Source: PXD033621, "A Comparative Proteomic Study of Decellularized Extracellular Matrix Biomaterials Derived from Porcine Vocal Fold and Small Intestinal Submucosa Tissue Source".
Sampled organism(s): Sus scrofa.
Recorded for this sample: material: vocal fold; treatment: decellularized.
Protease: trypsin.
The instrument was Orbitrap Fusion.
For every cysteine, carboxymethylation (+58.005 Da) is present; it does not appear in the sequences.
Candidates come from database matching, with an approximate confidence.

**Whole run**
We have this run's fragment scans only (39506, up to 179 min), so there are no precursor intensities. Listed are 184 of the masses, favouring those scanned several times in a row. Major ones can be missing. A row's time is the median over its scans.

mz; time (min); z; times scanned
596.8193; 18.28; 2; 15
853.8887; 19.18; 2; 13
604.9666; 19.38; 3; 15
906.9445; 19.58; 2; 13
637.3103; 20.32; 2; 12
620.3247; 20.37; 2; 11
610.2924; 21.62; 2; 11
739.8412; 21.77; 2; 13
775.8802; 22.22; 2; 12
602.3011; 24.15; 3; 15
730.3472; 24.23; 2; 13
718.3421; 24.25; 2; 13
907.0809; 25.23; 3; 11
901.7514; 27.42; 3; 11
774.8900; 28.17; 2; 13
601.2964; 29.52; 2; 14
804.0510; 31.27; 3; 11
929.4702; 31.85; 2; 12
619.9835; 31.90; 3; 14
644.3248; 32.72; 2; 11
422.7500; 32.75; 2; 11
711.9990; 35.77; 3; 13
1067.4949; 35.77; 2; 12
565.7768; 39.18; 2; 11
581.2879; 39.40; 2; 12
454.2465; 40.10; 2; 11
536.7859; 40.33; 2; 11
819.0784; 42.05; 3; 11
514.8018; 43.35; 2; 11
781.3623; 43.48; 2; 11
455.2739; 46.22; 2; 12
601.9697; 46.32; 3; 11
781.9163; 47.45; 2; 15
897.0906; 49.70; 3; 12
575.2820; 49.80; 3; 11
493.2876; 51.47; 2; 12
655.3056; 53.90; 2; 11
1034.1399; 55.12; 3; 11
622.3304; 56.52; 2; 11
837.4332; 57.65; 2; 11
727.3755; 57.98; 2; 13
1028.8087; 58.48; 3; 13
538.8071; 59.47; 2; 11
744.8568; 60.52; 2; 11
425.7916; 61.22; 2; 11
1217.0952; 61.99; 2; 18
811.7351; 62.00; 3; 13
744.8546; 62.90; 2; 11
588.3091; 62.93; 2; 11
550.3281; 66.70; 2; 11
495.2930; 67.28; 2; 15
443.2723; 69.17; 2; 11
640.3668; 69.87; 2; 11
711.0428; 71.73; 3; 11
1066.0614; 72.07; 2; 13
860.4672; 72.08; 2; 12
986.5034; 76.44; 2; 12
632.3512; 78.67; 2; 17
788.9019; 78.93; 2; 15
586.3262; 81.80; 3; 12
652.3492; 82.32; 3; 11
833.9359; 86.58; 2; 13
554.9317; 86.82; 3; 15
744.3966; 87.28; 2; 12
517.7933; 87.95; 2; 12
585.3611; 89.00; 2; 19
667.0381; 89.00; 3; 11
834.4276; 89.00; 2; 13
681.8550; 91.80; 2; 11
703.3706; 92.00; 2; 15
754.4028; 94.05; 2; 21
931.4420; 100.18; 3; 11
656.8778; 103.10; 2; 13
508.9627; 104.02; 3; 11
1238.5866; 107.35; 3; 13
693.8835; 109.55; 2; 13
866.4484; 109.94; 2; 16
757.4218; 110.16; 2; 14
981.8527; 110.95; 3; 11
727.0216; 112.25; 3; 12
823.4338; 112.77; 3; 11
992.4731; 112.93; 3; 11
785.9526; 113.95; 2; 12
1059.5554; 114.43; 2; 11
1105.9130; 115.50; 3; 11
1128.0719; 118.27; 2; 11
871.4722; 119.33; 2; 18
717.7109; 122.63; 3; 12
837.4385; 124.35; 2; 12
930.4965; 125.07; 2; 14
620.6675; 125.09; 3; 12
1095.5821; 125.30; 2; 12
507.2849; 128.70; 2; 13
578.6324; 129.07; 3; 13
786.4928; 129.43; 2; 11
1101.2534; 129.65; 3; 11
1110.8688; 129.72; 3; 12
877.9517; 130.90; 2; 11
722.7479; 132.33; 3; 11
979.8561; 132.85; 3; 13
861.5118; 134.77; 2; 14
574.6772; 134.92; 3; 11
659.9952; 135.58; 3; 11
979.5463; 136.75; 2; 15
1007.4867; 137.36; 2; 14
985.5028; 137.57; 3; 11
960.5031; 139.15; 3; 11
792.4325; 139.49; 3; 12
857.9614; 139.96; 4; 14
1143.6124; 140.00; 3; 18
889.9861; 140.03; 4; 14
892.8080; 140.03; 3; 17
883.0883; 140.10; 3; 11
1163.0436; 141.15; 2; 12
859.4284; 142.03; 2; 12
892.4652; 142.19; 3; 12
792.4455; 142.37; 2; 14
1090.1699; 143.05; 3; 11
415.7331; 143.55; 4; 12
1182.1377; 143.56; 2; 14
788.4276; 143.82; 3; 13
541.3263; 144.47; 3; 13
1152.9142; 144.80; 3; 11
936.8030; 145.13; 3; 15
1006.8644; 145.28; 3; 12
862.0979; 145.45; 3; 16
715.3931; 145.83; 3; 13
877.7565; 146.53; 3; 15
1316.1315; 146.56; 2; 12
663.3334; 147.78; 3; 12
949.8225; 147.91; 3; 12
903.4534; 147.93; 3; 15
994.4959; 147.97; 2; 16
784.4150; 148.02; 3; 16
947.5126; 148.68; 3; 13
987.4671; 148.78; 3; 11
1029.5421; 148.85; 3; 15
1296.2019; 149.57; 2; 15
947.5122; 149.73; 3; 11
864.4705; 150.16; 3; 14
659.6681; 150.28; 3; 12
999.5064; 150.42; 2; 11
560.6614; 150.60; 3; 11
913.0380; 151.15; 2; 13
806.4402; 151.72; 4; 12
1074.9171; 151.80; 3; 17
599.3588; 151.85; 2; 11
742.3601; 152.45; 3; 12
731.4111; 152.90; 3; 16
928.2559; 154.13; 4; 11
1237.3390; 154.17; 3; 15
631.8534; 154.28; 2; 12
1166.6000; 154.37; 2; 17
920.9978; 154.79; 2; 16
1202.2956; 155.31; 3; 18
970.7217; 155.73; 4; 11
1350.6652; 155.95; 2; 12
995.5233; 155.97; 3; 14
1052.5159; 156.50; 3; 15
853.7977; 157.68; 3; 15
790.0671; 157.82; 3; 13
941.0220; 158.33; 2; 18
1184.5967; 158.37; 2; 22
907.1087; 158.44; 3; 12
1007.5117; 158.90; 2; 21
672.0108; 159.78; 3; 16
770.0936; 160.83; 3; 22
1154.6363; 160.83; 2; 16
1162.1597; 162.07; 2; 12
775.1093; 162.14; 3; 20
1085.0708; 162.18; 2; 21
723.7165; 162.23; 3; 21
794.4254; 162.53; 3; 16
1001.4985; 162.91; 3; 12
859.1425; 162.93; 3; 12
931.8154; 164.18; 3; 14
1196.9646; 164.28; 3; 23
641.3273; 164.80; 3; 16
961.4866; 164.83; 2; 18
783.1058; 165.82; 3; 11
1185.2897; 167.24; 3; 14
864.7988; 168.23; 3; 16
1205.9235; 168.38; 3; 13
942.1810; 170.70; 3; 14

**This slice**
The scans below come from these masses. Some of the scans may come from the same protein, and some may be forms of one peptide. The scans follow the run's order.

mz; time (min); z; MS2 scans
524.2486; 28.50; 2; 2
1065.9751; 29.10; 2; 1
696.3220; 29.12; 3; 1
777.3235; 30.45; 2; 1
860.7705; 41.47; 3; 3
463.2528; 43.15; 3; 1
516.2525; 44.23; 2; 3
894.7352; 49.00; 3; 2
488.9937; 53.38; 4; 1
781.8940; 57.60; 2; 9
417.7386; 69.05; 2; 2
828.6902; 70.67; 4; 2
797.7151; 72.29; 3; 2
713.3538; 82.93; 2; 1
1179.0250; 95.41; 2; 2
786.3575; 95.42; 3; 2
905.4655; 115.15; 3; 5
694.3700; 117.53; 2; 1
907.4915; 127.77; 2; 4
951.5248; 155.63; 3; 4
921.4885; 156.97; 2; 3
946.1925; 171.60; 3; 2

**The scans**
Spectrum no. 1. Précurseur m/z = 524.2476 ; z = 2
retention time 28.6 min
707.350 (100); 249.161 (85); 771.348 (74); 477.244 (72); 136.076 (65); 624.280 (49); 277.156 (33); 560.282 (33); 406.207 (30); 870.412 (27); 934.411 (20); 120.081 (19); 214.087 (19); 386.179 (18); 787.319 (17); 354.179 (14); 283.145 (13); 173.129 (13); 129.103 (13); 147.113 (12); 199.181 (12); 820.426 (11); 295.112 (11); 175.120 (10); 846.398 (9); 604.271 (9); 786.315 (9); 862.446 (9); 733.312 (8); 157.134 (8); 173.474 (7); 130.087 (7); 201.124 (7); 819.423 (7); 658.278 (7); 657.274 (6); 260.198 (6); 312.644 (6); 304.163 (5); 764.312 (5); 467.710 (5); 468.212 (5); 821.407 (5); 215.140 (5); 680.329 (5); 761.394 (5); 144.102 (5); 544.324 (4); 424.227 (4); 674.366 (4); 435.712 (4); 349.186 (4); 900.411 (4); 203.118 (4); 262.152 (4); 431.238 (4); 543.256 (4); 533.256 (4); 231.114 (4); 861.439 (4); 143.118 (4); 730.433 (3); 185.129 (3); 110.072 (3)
Best candidate: IYFM(+15.99)AGSSR
Estimated confidence: 0.99
Peak identities:
ion	m/z
F immonium	120.08
Y immonium	136.08
y1	175.12
a2	249.16
y2	262.15
b2	277.16
int. FM(+15.99)	295.11
y6++	312.64
y3	349.19
y7-CH4SO++	354.18
y7++	386.18
y4	406.21
b3	424.23
y8-CH4SO++	435.71
y8++	467.71
y8++ M+1	468.21
y5	477.24
y6-CH4SO	560.28
y6	624.28
y7-CH4SO	707.35
y7	771.35
y8-CH4SO	870.41
y8	934.41

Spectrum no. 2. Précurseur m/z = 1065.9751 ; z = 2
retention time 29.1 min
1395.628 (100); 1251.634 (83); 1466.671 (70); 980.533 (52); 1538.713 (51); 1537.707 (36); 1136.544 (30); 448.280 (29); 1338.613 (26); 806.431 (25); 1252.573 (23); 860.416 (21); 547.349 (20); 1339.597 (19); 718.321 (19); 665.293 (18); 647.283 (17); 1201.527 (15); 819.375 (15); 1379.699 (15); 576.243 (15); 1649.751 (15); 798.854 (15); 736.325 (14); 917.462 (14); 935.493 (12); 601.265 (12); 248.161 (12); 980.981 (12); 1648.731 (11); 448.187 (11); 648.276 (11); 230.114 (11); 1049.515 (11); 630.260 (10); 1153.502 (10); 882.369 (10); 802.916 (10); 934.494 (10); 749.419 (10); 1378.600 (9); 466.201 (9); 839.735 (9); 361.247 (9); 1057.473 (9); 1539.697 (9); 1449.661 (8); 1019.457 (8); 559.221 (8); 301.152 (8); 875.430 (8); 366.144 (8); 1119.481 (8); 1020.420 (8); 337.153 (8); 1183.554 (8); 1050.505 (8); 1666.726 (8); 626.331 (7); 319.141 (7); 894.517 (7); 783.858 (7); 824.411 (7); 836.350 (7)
Best candidate: GGSYTQAAGSDSDQGSDVSLTK
Estimated confidence: 0.99
Peak identities:
ion	m/z
int. TQ	230.11
y2	248.16
int. TQA	301.15
y3	361.25
b5-H2O	448.19
y4	448.28
b5	466.20
y5	547.35
b6-H2O	576.24
b7-H2O	647.28
b7-NH3	648.28
b7	665.29
b8-H2O	718.32
b8	736.33
y7	749.42
y8	806.43
y9-NH3	917.46
y9	934.49
y10	1049.52
precursor-NH3++	1057.47
y11	1136.54
y13	1338.61
y14-NH3	1378.60
y14	1395.63
y15-NH3	1449.66
y15	1466.67
y16	1537.71
y16 M+1	1538.71
y17-NH3	1648.73

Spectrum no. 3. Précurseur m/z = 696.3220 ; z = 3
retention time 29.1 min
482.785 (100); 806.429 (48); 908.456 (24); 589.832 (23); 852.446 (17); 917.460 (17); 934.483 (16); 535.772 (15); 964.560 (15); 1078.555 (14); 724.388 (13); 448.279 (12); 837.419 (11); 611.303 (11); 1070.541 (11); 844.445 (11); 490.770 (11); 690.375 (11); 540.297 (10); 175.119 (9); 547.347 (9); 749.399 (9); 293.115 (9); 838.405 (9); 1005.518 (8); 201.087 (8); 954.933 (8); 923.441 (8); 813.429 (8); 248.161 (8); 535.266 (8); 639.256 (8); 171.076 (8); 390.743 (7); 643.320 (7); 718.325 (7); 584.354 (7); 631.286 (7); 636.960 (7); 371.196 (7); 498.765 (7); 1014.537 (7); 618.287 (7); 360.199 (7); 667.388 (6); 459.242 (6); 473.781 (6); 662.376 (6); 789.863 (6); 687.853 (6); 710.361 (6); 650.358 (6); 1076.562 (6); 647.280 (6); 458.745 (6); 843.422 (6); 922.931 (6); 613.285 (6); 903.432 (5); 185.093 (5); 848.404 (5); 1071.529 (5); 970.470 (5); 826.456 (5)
Best candidate: GGSYTQAAGSDSAQGSDVSLTK
Estimated confidence: 0.90
Peak identities:
ion	m/z
y2	248.16
y4	448.28
y9-H2O++	458.75
y9-H2O++ M+1	459.24
y5	547.35
b7-H2O	647.28
y6	662.38
b8-H2O	718.33
y7	749.40
y8	806.43
y9-NH3	917.46
y9	934.48
y10	1005.52

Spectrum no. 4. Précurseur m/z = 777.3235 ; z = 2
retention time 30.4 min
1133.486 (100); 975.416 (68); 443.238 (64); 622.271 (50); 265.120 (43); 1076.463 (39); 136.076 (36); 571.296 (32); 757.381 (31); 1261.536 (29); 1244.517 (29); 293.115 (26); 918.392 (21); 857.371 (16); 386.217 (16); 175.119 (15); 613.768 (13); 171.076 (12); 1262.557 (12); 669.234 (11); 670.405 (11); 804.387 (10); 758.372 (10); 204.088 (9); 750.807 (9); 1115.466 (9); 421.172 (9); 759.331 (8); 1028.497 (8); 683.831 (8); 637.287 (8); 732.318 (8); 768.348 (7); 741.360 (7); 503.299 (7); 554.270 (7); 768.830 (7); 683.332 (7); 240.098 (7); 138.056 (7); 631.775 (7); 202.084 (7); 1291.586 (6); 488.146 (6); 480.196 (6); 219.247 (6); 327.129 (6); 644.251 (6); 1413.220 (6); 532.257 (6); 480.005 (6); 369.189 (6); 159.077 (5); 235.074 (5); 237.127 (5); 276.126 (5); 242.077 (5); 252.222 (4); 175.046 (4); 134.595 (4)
Best candidate: YEQGTGCWQGPNR
Estimated confidence: 0.99
Peak identities:
ion	m/z
Y immonium	136.08
int. GT	159.08
y1	175.12
a2	265.12
b2	293.12
y3-NH3	369.19
y3	386.22
b3	421.17
y4	443.24
y5-NH3	554.27
y5	571.30
y11-H2O++	622.27
y6	757.38
y7	918.39
y8	975.42
y9	1076.46
y10-H2O	1115.47
y10	1133.49
y11-NH3	1244.52
y11	1261.54

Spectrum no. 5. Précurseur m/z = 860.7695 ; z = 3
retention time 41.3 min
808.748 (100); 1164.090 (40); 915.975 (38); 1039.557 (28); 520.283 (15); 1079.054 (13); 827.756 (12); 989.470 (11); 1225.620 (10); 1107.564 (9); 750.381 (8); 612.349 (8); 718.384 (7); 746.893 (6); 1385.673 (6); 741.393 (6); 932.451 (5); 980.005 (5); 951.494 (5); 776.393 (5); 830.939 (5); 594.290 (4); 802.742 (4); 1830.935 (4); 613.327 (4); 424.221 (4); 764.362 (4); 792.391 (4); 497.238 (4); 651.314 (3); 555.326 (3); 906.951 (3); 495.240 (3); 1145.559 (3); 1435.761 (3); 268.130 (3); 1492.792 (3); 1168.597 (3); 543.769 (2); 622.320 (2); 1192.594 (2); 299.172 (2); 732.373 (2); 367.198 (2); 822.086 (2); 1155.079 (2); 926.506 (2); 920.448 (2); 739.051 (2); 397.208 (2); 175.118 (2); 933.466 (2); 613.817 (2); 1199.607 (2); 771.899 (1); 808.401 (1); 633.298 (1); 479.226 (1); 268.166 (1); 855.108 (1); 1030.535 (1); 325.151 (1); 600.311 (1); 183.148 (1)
Best candidate: unknown

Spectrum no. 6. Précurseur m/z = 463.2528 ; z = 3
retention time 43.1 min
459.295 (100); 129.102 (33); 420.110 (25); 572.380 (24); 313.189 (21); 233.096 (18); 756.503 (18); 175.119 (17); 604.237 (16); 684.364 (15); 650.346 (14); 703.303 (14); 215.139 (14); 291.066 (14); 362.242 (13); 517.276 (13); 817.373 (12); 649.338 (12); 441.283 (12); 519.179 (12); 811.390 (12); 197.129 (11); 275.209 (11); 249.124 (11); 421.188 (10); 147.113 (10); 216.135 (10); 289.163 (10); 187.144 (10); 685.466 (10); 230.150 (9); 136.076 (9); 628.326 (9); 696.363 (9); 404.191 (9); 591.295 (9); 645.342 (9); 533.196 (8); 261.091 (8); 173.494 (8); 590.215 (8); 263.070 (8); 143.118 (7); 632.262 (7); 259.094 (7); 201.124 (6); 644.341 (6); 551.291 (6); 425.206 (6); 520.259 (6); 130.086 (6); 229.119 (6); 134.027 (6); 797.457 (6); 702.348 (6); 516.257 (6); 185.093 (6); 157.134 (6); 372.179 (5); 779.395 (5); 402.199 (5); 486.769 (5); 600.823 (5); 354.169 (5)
Best candidate: VCEEIAIIPSKK
Estimated confidence: 0.99
Peak identities:
ion	m/z
y1-H2O	129.10
y1-NH3	130.09
y1	147.11
y4++	230.15
a2	233.10
b2	261.09
y2	275.21
int. PSK	313.19
int. EEI-H2O	354.17
y3	362.24
int. EEI	372.18
int. CEE	420.11
y4-H2O	441.28
y4	459.30
b4	519.18
int. CEEI	533.20
y5	572.38
b5	632.26
y6	685.47
b6	703.30
y7	756.50

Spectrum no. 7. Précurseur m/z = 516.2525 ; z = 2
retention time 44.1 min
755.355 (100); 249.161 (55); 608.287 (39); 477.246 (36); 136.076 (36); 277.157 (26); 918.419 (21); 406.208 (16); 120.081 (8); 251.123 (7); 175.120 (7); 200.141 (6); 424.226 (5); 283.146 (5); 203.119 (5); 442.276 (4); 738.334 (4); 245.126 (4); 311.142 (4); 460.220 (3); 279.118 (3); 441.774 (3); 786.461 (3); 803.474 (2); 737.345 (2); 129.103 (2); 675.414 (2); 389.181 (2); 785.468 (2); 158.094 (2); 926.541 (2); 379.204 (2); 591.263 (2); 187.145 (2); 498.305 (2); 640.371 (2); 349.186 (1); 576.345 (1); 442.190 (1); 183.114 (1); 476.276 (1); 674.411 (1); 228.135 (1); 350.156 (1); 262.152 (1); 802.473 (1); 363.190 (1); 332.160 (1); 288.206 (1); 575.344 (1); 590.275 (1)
Compared with scan 1, this peptide measures about 15.99 Da lighter. Shared peaks include that scan's b2, b3, y1, y2, y3, y4 and y5. Shifted by that mass: scan 1's y6 to 608.29, y7 to 755.36, y8 to 918.42.
Best candidate: IYFMAGSSR
Estimated confidence: 0.99
Peak identities:
ion	m/z
F immonium	120.08
Y immonium	136.08
y1-NH3	158.09
y1	175.12
y2-NH3	245.13
a2	249.16
int. FM-CO	251.12
y2	262.15
b2	277.16
int. FM	279.12
int. YF-CO	283.15
int. YF	311.14
y3-NH3	332.16
y3	349.19
int. FMA	350.16
y4-NH3	389.18
y4	406.21
b3	424.23
y5-NH3	460.22
y5	477.25
y6-H2O	590.28
y6-NH3	591.26
y6	608.29
y7-H2O	737.35
y7-NH3	738.33
y7	755.36
y8	918.42

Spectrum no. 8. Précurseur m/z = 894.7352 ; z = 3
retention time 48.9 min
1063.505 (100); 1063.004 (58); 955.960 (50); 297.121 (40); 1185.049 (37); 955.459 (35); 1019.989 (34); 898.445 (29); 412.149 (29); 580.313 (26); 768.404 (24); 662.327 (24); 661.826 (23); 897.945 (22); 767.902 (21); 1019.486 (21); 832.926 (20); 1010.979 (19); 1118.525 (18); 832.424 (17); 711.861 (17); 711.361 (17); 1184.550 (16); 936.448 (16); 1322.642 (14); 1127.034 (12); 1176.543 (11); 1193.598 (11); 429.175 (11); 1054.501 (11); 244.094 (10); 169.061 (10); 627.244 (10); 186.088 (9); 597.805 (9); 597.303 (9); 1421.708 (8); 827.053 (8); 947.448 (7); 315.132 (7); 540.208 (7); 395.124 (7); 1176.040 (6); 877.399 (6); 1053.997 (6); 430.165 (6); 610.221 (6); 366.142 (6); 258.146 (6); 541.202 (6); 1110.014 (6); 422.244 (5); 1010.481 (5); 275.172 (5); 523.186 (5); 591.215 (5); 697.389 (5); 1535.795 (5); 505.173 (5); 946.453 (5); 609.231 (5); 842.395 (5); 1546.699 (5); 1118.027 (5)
Best candidate: EGQDQSQDMELVETRPSGDGTFQK
Estimated confidence: 0.99
Peak identities:
ion	m/z
b2-H2O	169.06
int. GQ	186.09
int. QD	244.09
y2-NH3	258.15
y2	275.17
b3-H2O	297.12
b3	315.13
b4-H2O	412.15
y3	422.24
int. GQDQ	429.18
b5-H2O	540.21
y5	580.31
y11++	597.30
y11++ M+1	597.81
b6-H2O	627.24
y12++	661.83
y12++ M+1	662.33
y13++	711.36
y13++ M+1	711.86
y14++	767.90
y14++ M+1	768.40
y15++	832.42
y15++ M+1	832.93
y16++	897.95
y16++ M+1	898.45
y9	936.45
y17-H2O++	946.45
y17++	955.46
y17++ M+1	955.96
y18-H2O++	1010.48
y18-NH3++	1010.98
y18++	1019.49
y18++ M+1	1019.99
y19-H2O++	1054.00
y19-NH3++	1054.50
y19++	1063.00
y19++ M+1	1063.51
y20-H2O++	1118.03
y20-NH3++	1118.53
y20++	1127.03
y21-NH3++	1176.04
y21-NH3++ M+1	1176.54
y21++	1184.55
y21++ M+1	1185.05
y11	1193.60
y12	1322.64
y13	1421.71

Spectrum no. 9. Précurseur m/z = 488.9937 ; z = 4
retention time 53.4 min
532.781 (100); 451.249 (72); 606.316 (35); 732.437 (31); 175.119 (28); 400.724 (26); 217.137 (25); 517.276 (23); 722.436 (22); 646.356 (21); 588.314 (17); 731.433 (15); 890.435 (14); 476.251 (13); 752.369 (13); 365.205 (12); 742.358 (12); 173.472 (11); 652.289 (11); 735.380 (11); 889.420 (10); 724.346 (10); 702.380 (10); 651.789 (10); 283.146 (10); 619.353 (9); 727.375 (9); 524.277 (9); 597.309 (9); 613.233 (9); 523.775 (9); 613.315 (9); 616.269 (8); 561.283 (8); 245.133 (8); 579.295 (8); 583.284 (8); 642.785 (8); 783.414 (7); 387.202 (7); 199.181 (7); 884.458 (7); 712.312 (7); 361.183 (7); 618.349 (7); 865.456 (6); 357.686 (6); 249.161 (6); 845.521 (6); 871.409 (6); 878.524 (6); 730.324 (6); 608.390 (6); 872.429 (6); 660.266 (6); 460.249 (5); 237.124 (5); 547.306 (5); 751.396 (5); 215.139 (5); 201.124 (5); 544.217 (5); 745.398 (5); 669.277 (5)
Best candidate: GPHSLSYFYTAVSRPDR
Estimated confidence: 0.99
Peak identities:
ion	m/z
y1	175.12
int. SL	201.12
y6++	365.21
y3	387.20
y7++	400.72
y8++	451.25
y9-H2O++	523.78
y9-H2O++ M+1	524.28
y9++	532.78
b6-H2O	561.28
b6	579.30
y10-H2O++	597.31
y10++	606.32
y5-NH3	613.32
b7-H2O	724.35
b7	742.36
y7-NH3	783.41
b8-H2O	871.41
y8-NH3	884.46
b8	889.42

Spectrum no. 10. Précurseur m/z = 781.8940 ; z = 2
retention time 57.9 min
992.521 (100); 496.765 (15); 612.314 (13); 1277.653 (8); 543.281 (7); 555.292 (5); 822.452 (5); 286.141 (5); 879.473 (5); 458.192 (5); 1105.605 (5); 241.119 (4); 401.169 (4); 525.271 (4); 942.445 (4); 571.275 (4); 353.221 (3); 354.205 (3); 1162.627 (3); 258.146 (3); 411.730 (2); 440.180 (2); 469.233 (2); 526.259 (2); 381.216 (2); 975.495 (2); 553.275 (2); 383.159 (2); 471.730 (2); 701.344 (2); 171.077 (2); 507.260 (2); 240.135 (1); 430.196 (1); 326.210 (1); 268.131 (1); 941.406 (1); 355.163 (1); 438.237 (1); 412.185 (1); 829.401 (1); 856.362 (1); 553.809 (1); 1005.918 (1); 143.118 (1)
Best candidate: unidentified

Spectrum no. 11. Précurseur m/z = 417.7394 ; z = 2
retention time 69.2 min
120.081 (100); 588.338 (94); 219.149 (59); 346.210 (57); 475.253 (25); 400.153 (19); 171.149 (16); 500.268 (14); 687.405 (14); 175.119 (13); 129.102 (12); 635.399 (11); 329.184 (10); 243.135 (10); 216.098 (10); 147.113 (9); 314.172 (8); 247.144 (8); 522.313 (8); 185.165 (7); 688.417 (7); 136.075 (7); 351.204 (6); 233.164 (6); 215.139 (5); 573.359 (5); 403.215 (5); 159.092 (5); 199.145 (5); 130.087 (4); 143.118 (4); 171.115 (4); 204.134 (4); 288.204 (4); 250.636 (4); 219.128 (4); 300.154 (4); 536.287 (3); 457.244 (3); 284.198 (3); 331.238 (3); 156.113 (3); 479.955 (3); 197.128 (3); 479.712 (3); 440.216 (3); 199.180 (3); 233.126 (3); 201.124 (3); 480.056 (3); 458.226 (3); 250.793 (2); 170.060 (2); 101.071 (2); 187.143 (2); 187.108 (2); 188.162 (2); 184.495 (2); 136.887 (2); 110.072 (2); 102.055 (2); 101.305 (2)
Best candidate: VFLEAQK
Estimated confidence: 0.80
Alternative assignments: something else 0.20
Peak identities:
ion	m/z
Q immonium	101.07
E immonium	102.06
F immonium	120.08
y1-H2O	129.10
y1-NH3	130.09
y1	147.11
int. LE-CO	215.14
a2	219.15
int. LE	243.14
b2	247.14
int. LEA	314.17
y3-NH3	329.18
y3	346.21
y4-H2O	457.24
y4-NH3	458.23
y4	475.25
y5	588.34

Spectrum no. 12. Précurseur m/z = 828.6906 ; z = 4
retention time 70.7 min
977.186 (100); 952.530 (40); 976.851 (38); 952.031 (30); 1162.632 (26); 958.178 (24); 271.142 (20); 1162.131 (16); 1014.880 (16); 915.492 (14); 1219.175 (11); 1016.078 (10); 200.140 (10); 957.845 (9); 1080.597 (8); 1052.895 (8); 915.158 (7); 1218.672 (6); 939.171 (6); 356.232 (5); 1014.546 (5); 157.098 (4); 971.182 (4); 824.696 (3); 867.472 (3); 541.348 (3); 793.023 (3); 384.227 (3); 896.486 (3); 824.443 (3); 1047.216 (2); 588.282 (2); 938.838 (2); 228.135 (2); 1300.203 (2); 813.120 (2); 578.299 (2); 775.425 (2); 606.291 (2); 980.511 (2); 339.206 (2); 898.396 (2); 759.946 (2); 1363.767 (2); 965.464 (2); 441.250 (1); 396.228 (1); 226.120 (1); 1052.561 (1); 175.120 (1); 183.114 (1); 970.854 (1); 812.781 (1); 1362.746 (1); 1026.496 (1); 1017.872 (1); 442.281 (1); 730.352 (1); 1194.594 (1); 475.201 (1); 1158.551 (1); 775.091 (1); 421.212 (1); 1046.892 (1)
Best candidate: GVNIGGAGSYIYEKPSAERPQVTGPIEVPVAR
Estimated confidence: 0.99
Peak identities:
ion	m/z
b2	157.10
y1	175.12
int. IGG	228.14
b3	271.14
a4	356.23
b4	384.23
int. YEK	421.21
b5	441.25
y4	442.28
y5	541.35
y14++	759.95
y21+++	775.09
y21+++ M+1	775.43
y22+++	812.78
y22+++ M+1	813.12
precursor-NH3++++	824.44
precursor-NH3++++ M+1	824.70
y25+++	915.16
y25+++ M+1	915.49
y26+++	938.84
y26+++ M+1	939.17
y18++	952.03
y18++ M+1	952.53
y27+++	957.85
y27+++ M+1	958.18
y28+++	976.85
y28+++ M+1	977.19
y29+++	1014.55
y29+++ M+1	1014.88
y19++	1016.08
y30+++	1052.56
y20++	1080.60
y21++	1162.13
y21++ M+1	1162.63
y22++	1218.67
y22++ M+1	1219.18
y23++	1300.20

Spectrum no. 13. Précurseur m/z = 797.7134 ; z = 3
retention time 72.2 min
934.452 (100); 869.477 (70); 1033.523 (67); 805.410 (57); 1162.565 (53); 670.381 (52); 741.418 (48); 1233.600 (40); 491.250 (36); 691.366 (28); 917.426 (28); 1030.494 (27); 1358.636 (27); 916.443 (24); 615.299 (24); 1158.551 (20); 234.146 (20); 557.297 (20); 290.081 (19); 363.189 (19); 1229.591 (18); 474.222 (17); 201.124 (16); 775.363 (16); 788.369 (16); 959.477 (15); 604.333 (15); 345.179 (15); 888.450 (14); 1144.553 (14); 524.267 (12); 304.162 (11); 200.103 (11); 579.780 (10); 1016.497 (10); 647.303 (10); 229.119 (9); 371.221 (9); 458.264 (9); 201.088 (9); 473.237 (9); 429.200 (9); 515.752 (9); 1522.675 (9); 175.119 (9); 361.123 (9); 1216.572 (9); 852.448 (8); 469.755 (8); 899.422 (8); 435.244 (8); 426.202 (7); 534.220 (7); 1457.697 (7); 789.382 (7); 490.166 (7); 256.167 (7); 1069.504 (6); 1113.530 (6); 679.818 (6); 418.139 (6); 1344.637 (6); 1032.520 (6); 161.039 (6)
Best candidate: KLEADIAQCQAEVENSIQESK
Estimated confidence: 0.99
Peak identities:
ion	m/z
int. AQ	200.10
int. EA	201.09
int. SI	201.12
int. DI	229.12
y2	234.15
int. QC	290.08
y3-H2O	345.18
y3	363.19
int. QCQ	418.14
int. LEAD	429.20
b8++	435.24
y4-H2O	473.24
y4-NH3	474.22
int. CQAE	490.17
y4	491.25
b9++	515.75
b5	557.30
b10++	579.78
y5	604.33
b11++	615.30
b6	670.38
b12++	679.82
y6	691.37
b7	741.42
y7	805.41
b8-NH3	852.45
b8	869.48
y8-H2O	916.44
y8-NH3	917.43
y8	934.45
y9-NH3	1016.50
b9	1030.49
y9	1033.52
y10-H2O	1144.55
b10	1158.55
y10	1162.57
y11-NH3	1216.57
b11	1229.59
y11	1233.60
y12-NH3	1344.64
b12	1358.64
b13	1457.70
y13	1522.68

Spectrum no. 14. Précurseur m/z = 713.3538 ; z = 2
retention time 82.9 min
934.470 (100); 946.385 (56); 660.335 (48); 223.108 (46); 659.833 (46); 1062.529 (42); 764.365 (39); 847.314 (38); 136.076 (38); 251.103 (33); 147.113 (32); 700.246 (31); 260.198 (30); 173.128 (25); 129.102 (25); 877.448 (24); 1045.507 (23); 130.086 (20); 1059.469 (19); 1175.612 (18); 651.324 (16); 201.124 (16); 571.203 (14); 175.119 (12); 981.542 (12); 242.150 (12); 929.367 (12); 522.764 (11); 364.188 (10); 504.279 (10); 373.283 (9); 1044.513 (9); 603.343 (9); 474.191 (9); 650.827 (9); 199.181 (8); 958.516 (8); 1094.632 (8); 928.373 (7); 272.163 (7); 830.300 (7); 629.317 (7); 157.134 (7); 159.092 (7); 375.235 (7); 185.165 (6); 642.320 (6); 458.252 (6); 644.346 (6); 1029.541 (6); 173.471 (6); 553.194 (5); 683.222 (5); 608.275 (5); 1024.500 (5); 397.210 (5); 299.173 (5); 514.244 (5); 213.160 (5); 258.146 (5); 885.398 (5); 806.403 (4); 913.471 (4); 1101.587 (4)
Best candidate: SYLQGLCVESLR
Estimated confidence: 0.99
Peak identities:
ion	m/z
Y immonium	136.08
int. SL-CO	173.13
y1	175.12
int. SL	201.12
a2	223.11
int. LQ	242.15
b2	251.10
int. LQG	299.17
b3	364.19
y3	375.24
y4	504.28
y9-H2O++	522.76
y5	603.34
b6-H2O	644.35
y6	764.37
y7	877.45
y8	934.47
y9-H2O	1044.51
y9-NH3	1045.51
y9	1062.53
y10	1175.61

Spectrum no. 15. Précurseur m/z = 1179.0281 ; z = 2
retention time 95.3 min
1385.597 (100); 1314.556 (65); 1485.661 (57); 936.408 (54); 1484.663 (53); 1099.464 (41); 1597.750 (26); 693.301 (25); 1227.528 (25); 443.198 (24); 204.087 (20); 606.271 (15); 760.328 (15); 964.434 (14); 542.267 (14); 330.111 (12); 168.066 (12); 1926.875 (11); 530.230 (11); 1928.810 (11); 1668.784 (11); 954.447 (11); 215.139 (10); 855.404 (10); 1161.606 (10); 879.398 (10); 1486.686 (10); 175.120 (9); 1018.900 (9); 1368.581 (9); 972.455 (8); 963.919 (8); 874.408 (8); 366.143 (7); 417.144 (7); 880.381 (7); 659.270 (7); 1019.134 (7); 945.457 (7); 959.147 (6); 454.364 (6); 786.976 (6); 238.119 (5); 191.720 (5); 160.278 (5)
Best candidate: LTESPCALVASQYGWSGNMER
Estimated confidence: 0.99
Peak identities:
ion	m/z
y1	175.12
b2	215.14
int. PCA	330.11
int. SPCA	417.14
int. PCAL	443.20
int. PCALV	542.27
y5	606.27
y6	693.30
b7	760.33
b8-H2O	855.40
y8	936.41
y17++	963.92
y9	1099.46
y10	1227.53
y11	1314.56
y12-NH3	1368.58
y12	1385.60
y13	1484.66
y13 M+1	1485.66
y14	1597.75
y15	1668.78
y17	1926.88

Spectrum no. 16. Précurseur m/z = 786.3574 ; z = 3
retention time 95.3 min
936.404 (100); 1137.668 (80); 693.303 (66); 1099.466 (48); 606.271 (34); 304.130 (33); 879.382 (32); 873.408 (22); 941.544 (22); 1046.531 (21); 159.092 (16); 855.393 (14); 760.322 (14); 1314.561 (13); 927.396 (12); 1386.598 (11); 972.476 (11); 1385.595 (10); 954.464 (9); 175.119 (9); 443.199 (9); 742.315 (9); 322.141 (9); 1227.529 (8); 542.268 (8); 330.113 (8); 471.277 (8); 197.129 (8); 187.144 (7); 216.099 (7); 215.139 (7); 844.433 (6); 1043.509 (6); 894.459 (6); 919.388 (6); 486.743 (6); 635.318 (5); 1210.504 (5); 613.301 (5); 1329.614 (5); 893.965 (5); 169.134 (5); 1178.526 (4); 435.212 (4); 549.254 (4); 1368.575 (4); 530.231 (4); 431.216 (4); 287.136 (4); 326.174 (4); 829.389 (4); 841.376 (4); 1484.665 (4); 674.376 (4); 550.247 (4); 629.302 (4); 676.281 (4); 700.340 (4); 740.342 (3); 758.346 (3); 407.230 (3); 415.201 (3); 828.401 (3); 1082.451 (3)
The same neutral mass as scan 15, at another charge and at about the same time. Shared peaks include scan 15's y5, y6, y8, y9, y10, y11, y12 and y13.
Best candidate: LTESPCALVASQYGWSGNMER
Estimated confidence: 0.99
Peak identities:
ion	m/z
W immonium	159.09
y1	175.12
a2	187.14
b2-H2O	197.13
b2	215.14
int. SQ	216.10
y2-NH3	287.14
b3-H2O	326.17
int. PCA	330.11
b4	431.22
int. PCAL	443.20
int. PCALV	542.27
y5	606.27
int. PCALVA	613.30
y6-NH3	676.28
y6	693.30
b7-H2O	742.32
b7	760.32
b8-H2O	855.39
b8	873.41
y7	879.38
y8	936.40
b9-H2O	954.46
b9	972.48
b10	1043.51
y9-NH3	1082.45
y9	1099.47
y10-NH3	1210.50
y10	1227.53
y11	1314.56
y12-NH3	1368.58
y12	1385.60
y12 M+1	1386.60
y13	1484.67

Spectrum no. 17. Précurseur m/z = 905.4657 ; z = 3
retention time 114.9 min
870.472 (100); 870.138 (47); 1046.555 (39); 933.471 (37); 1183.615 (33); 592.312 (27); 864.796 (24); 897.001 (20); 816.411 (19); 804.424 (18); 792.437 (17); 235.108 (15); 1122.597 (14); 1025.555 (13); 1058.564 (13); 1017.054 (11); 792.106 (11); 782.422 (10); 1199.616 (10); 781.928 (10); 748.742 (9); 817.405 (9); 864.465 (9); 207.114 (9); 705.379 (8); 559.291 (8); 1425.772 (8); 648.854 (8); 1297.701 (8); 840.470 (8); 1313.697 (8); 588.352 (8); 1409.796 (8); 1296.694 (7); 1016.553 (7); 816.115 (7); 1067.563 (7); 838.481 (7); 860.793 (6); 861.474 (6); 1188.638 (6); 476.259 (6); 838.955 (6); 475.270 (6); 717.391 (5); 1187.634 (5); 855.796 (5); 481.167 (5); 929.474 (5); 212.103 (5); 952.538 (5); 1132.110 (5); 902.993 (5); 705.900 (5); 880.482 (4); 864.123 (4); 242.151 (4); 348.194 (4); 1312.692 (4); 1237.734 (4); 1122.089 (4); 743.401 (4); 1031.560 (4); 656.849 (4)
Best candidate: not identified

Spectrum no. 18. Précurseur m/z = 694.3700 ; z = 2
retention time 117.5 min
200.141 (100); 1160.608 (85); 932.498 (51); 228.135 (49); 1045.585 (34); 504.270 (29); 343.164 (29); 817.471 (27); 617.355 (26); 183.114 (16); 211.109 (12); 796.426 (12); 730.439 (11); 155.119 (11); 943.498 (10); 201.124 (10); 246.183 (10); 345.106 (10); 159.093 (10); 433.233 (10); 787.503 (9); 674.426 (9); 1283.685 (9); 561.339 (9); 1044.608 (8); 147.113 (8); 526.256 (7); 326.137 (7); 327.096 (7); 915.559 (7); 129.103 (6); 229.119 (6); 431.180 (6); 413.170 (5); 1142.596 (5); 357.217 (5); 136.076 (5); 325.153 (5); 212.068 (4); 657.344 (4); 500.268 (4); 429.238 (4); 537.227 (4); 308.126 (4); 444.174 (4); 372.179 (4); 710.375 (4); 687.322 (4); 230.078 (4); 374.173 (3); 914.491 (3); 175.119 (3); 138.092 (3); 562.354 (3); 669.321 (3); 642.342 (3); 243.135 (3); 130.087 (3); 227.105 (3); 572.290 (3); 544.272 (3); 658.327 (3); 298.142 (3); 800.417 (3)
Best candidate: QVDLHPEPLSPR
Estimated confidence: 0.85
Alternative assignments: VQDLHPEPLSPR 0.05
Two adjacent residues could be the other way round.
Peak identities (first sequence):
ion	m/z
y1	175.12
int. LS-H2O	183.11
a2	200.14
int. LS	201.12
b2-NH3	211.11
int. PE	227.11
b2	228.14
int. DL	229.12
b3-H2O	325.15
b3-NH3	326.14
b3	343.16
y10-NH3++	572.29
y8-H2O	914.49
y8	932.50
y9	1045.59
y10-H2O	1142.60
y10	1160.61

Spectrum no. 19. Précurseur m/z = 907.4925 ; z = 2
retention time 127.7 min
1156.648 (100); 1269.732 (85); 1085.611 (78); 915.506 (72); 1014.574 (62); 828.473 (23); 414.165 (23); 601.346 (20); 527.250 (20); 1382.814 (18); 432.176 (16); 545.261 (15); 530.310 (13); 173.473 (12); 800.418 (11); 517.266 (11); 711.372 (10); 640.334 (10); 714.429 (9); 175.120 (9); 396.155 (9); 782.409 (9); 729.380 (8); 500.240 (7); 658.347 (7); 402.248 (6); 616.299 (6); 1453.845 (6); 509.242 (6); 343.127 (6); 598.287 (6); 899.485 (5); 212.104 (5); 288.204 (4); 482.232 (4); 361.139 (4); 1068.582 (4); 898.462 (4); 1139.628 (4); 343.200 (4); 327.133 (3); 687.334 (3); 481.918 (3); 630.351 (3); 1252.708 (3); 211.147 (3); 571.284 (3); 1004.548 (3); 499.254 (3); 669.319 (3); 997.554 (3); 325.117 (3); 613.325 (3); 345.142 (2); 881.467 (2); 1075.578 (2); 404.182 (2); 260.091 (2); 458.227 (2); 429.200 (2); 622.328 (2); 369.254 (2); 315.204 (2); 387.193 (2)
Best candidate: SDGTAILAAVSNIAQNIR
Estimated confidence: 0.99
Peak identities:
ion	m/z
y1	175.12
b3	260.09
y2	288.20
b4-H2O	343.13
int. GTAI	343.20
int. DGTA	345.14
b4	361.14
int. AILA	369.25
y3	402.25
a5	404.18
b5-H2O	414.17
b5	432.18
a6	517.27
b6-H2O	527.25
y4	530.31
b6	545.26
y5	601.35
a7	630.35
b7-H2O	640.33
b7	658.35
b8-H2O	711.37
y6	714.43
b8	729.38
b9-H2O	782.41
b9	800.42
y7	828.47
b10-H2O	881.47
b10	899.49
y8	915.51
y9-NH3	997.55
y9	1014.57
y10-NH3	1068.58
y10	1085.61
y11-NH3	1139.63
y11	1156.65
y12-NH3	1252.71
y12	1269.73
y13	1382.81
y14	1453.85

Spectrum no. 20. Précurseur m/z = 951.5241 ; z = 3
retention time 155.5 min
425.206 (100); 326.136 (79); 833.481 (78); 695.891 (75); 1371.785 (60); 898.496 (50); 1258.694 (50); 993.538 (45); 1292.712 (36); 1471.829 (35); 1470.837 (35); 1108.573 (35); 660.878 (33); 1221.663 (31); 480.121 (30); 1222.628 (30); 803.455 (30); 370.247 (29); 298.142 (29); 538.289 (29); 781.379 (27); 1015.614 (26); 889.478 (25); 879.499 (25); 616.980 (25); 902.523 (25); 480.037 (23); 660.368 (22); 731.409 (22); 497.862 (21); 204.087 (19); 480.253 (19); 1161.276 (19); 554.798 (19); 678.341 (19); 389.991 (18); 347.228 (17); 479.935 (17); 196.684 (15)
Best candidate: ALGGVGPVDLLVNNAAVALM(+15.99)QPFLEVTK
Estimated confidence: 0.60
Alternative assignments: something else 0.40
Peak identities:
ion	m/z
y3	347.23
y9++	554.80
y7	833.48
b10	879.50
y9	1108.57
y10	1221.66
y11	1292.71

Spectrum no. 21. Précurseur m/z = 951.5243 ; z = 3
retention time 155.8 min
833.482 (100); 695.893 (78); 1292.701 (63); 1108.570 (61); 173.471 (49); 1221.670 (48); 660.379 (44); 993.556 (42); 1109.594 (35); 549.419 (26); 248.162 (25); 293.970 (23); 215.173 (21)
Best candidate: ALGGVGPVDLLVNNAAVALM(+15.99)QPFLEVTK
Estimated confidence: 0.60
Alternative assignments: something else 0.40
Peak identities:
ion	m/z
y2	248.16
y7	833.48
y9	1108.57
y10	1221.67
y11	1292.70

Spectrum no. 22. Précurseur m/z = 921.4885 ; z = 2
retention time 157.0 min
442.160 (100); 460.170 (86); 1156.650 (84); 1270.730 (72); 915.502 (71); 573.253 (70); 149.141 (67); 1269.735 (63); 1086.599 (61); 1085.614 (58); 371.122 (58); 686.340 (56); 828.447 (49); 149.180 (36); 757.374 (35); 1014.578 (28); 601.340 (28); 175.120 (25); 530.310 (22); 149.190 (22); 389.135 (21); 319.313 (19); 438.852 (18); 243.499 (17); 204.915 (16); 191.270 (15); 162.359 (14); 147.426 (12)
Relative to scan 19, the neutral mass is about 27.99 Da heavier. Shared peaks include that scan's y1, y4, y5, y8, y9, y10, y11 and y12. Moved by the same mass: that scan's b4 to 389.14, b5 to 460.17, b6 to 573.25, b7 to 686.34, b8 to 757.37.
Best candidate: (+27.99)-SDGTAILAAVSNIAQNIR
Estimated confidence: 0.85
Alternative assignments: something else 0.15
Peak identities:
ion	m/z
y1	175.12
b4-H2O	371.12
b4	389.14
b5-H2O	442.16
b5	460.17
y4	530.31
b6	573.25
y5	601.34
b7	686.34
b8	757.37
y8	915.50
y9	1014.58
y10	1085.61
y11	1156.65
y12	1269.74
y12 M+1	1270.73

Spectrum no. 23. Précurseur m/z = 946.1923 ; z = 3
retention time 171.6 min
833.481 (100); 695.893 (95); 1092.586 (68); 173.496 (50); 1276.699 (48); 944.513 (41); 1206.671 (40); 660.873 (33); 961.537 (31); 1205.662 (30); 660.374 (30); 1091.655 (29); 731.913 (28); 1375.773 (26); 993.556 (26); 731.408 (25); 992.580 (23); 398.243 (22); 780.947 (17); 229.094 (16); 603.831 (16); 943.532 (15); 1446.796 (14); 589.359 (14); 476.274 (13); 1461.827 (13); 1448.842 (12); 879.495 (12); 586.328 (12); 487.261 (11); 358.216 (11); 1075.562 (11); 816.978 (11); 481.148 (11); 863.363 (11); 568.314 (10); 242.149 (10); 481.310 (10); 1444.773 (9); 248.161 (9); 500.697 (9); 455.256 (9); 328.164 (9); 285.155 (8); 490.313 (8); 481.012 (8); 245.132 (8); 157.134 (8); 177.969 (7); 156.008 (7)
Best candidate: ALGGVGPVDLLVNNAAVALMQPFLEVTK
Estimated confidence: 0.99
Peak identities:
ion	m/z
a2	157.13
int. NN	229.09
b3	242.15
int. LM	245.13
y2	248.16
int. VNN	328.16
int. PFL	358.22
b5	398.24
b6	455.26
y4	476.27
int. PFLEV	586.33
y5	589.36
y7	833.48
b10	879.50
y8-H2O	943.53
y8-NH3	944.51
y8	961.54
b11	992.58
y9-NH3	1075.56
b12	1091.66
y9	1092.59
y10	1205.66
y10 M+1	1206.67
y11	1276.70
y12	1375.77
b16-NH3	1444.77
y13	1446.80
b16	1461.83

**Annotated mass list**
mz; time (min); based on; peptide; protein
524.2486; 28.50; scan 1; IYFM(+15.99)AGSSR; HSP90B1
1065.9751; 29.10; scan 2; GGSYTQAAGSDSDQGSDVSLTK; Ig-like domain-containing protein (A0A4X1VIX9)
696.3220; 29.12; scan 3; GGSYTQAAGSDSAQGSDVSLTK; a variant or close relative of Ig-like domain-containing protein (A0A4X1VIX9)
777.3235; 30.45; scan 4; YEQGTGCWQGPNR; PRKCSH
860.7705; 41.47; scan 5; no label; -
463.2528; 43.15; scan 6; VCEEIAIIPSKK; RPS17
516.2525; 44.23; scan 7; IYFMAGSSR; HSP90B1
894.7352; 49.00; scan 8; EGQDQSQDMELVETRPSGDGTFQK; Ig-like domain-containing protein (A0A4X1VIX9)
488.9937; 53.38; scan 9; GPHSLSYFYTAVSRPDR; Ig-like domain-containing protein (A0A4X1VIX9)
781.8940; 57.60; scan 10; no label; -
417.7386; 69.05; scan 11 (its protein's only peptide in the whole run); VFLEAQK (uncertain); ITPRID1, if the peptide is right (rests on one peptide)
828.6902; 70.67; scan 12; GVNIGGAGSYIYEKPSAERPQVTGPIEVPVAR; Cysteine-rich protein 2 (A0A8D1Z818)
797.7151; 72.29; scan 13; KLEADIAQCQAEVENSIQESK; MYH13
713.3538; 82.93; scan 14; SYLQGLCVESLR; Ig-like domain-containing protein (A0A4X1VIX9)
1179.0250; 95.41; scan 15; LTESPCALVASQYGWSGNMER; HSP90B1
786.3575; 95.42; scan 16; LTESPCALVASQYGWSGNMER; HSP90B1
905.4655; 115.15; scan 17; no label; -
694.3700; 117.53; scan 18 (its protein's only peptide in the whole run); QVDLHPEPLSPR; IF rod domain-containing protein (A0A8D1BNP6) (rests on one peptide)
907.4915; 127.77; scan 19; SDGTAILAAVSNIAQNIR; NDUFS1
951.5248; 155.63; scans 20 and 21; ALGGVGPVDLLVNNAAVALM(+15.99)QPFLEVTK (uncertain); L-xylulose reductase (A0A8D1S7P3), if the peptide is right
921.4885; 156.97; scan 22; (+27.99)-SDGTAILAAVSNIAQNIR; NDUFS1
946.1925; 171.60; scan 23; ALGGVGPVDLLVNNAAVALMQPFLEVTK; L-xylulose reductase (A0A8D1S7P3)

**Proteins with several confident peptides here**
- Scans 1, 7, 15 and 16: 2 peptides of Endoplasmin (HSP90B1, Q29092). These scans cover residues 538-546 and 640-660 of its 804 residues.
- Scans 2, 3, 8, 9 and 14: 5 peptides of Ig-like domain-containing protein (A0A4X1VIX9) or of its close relatives.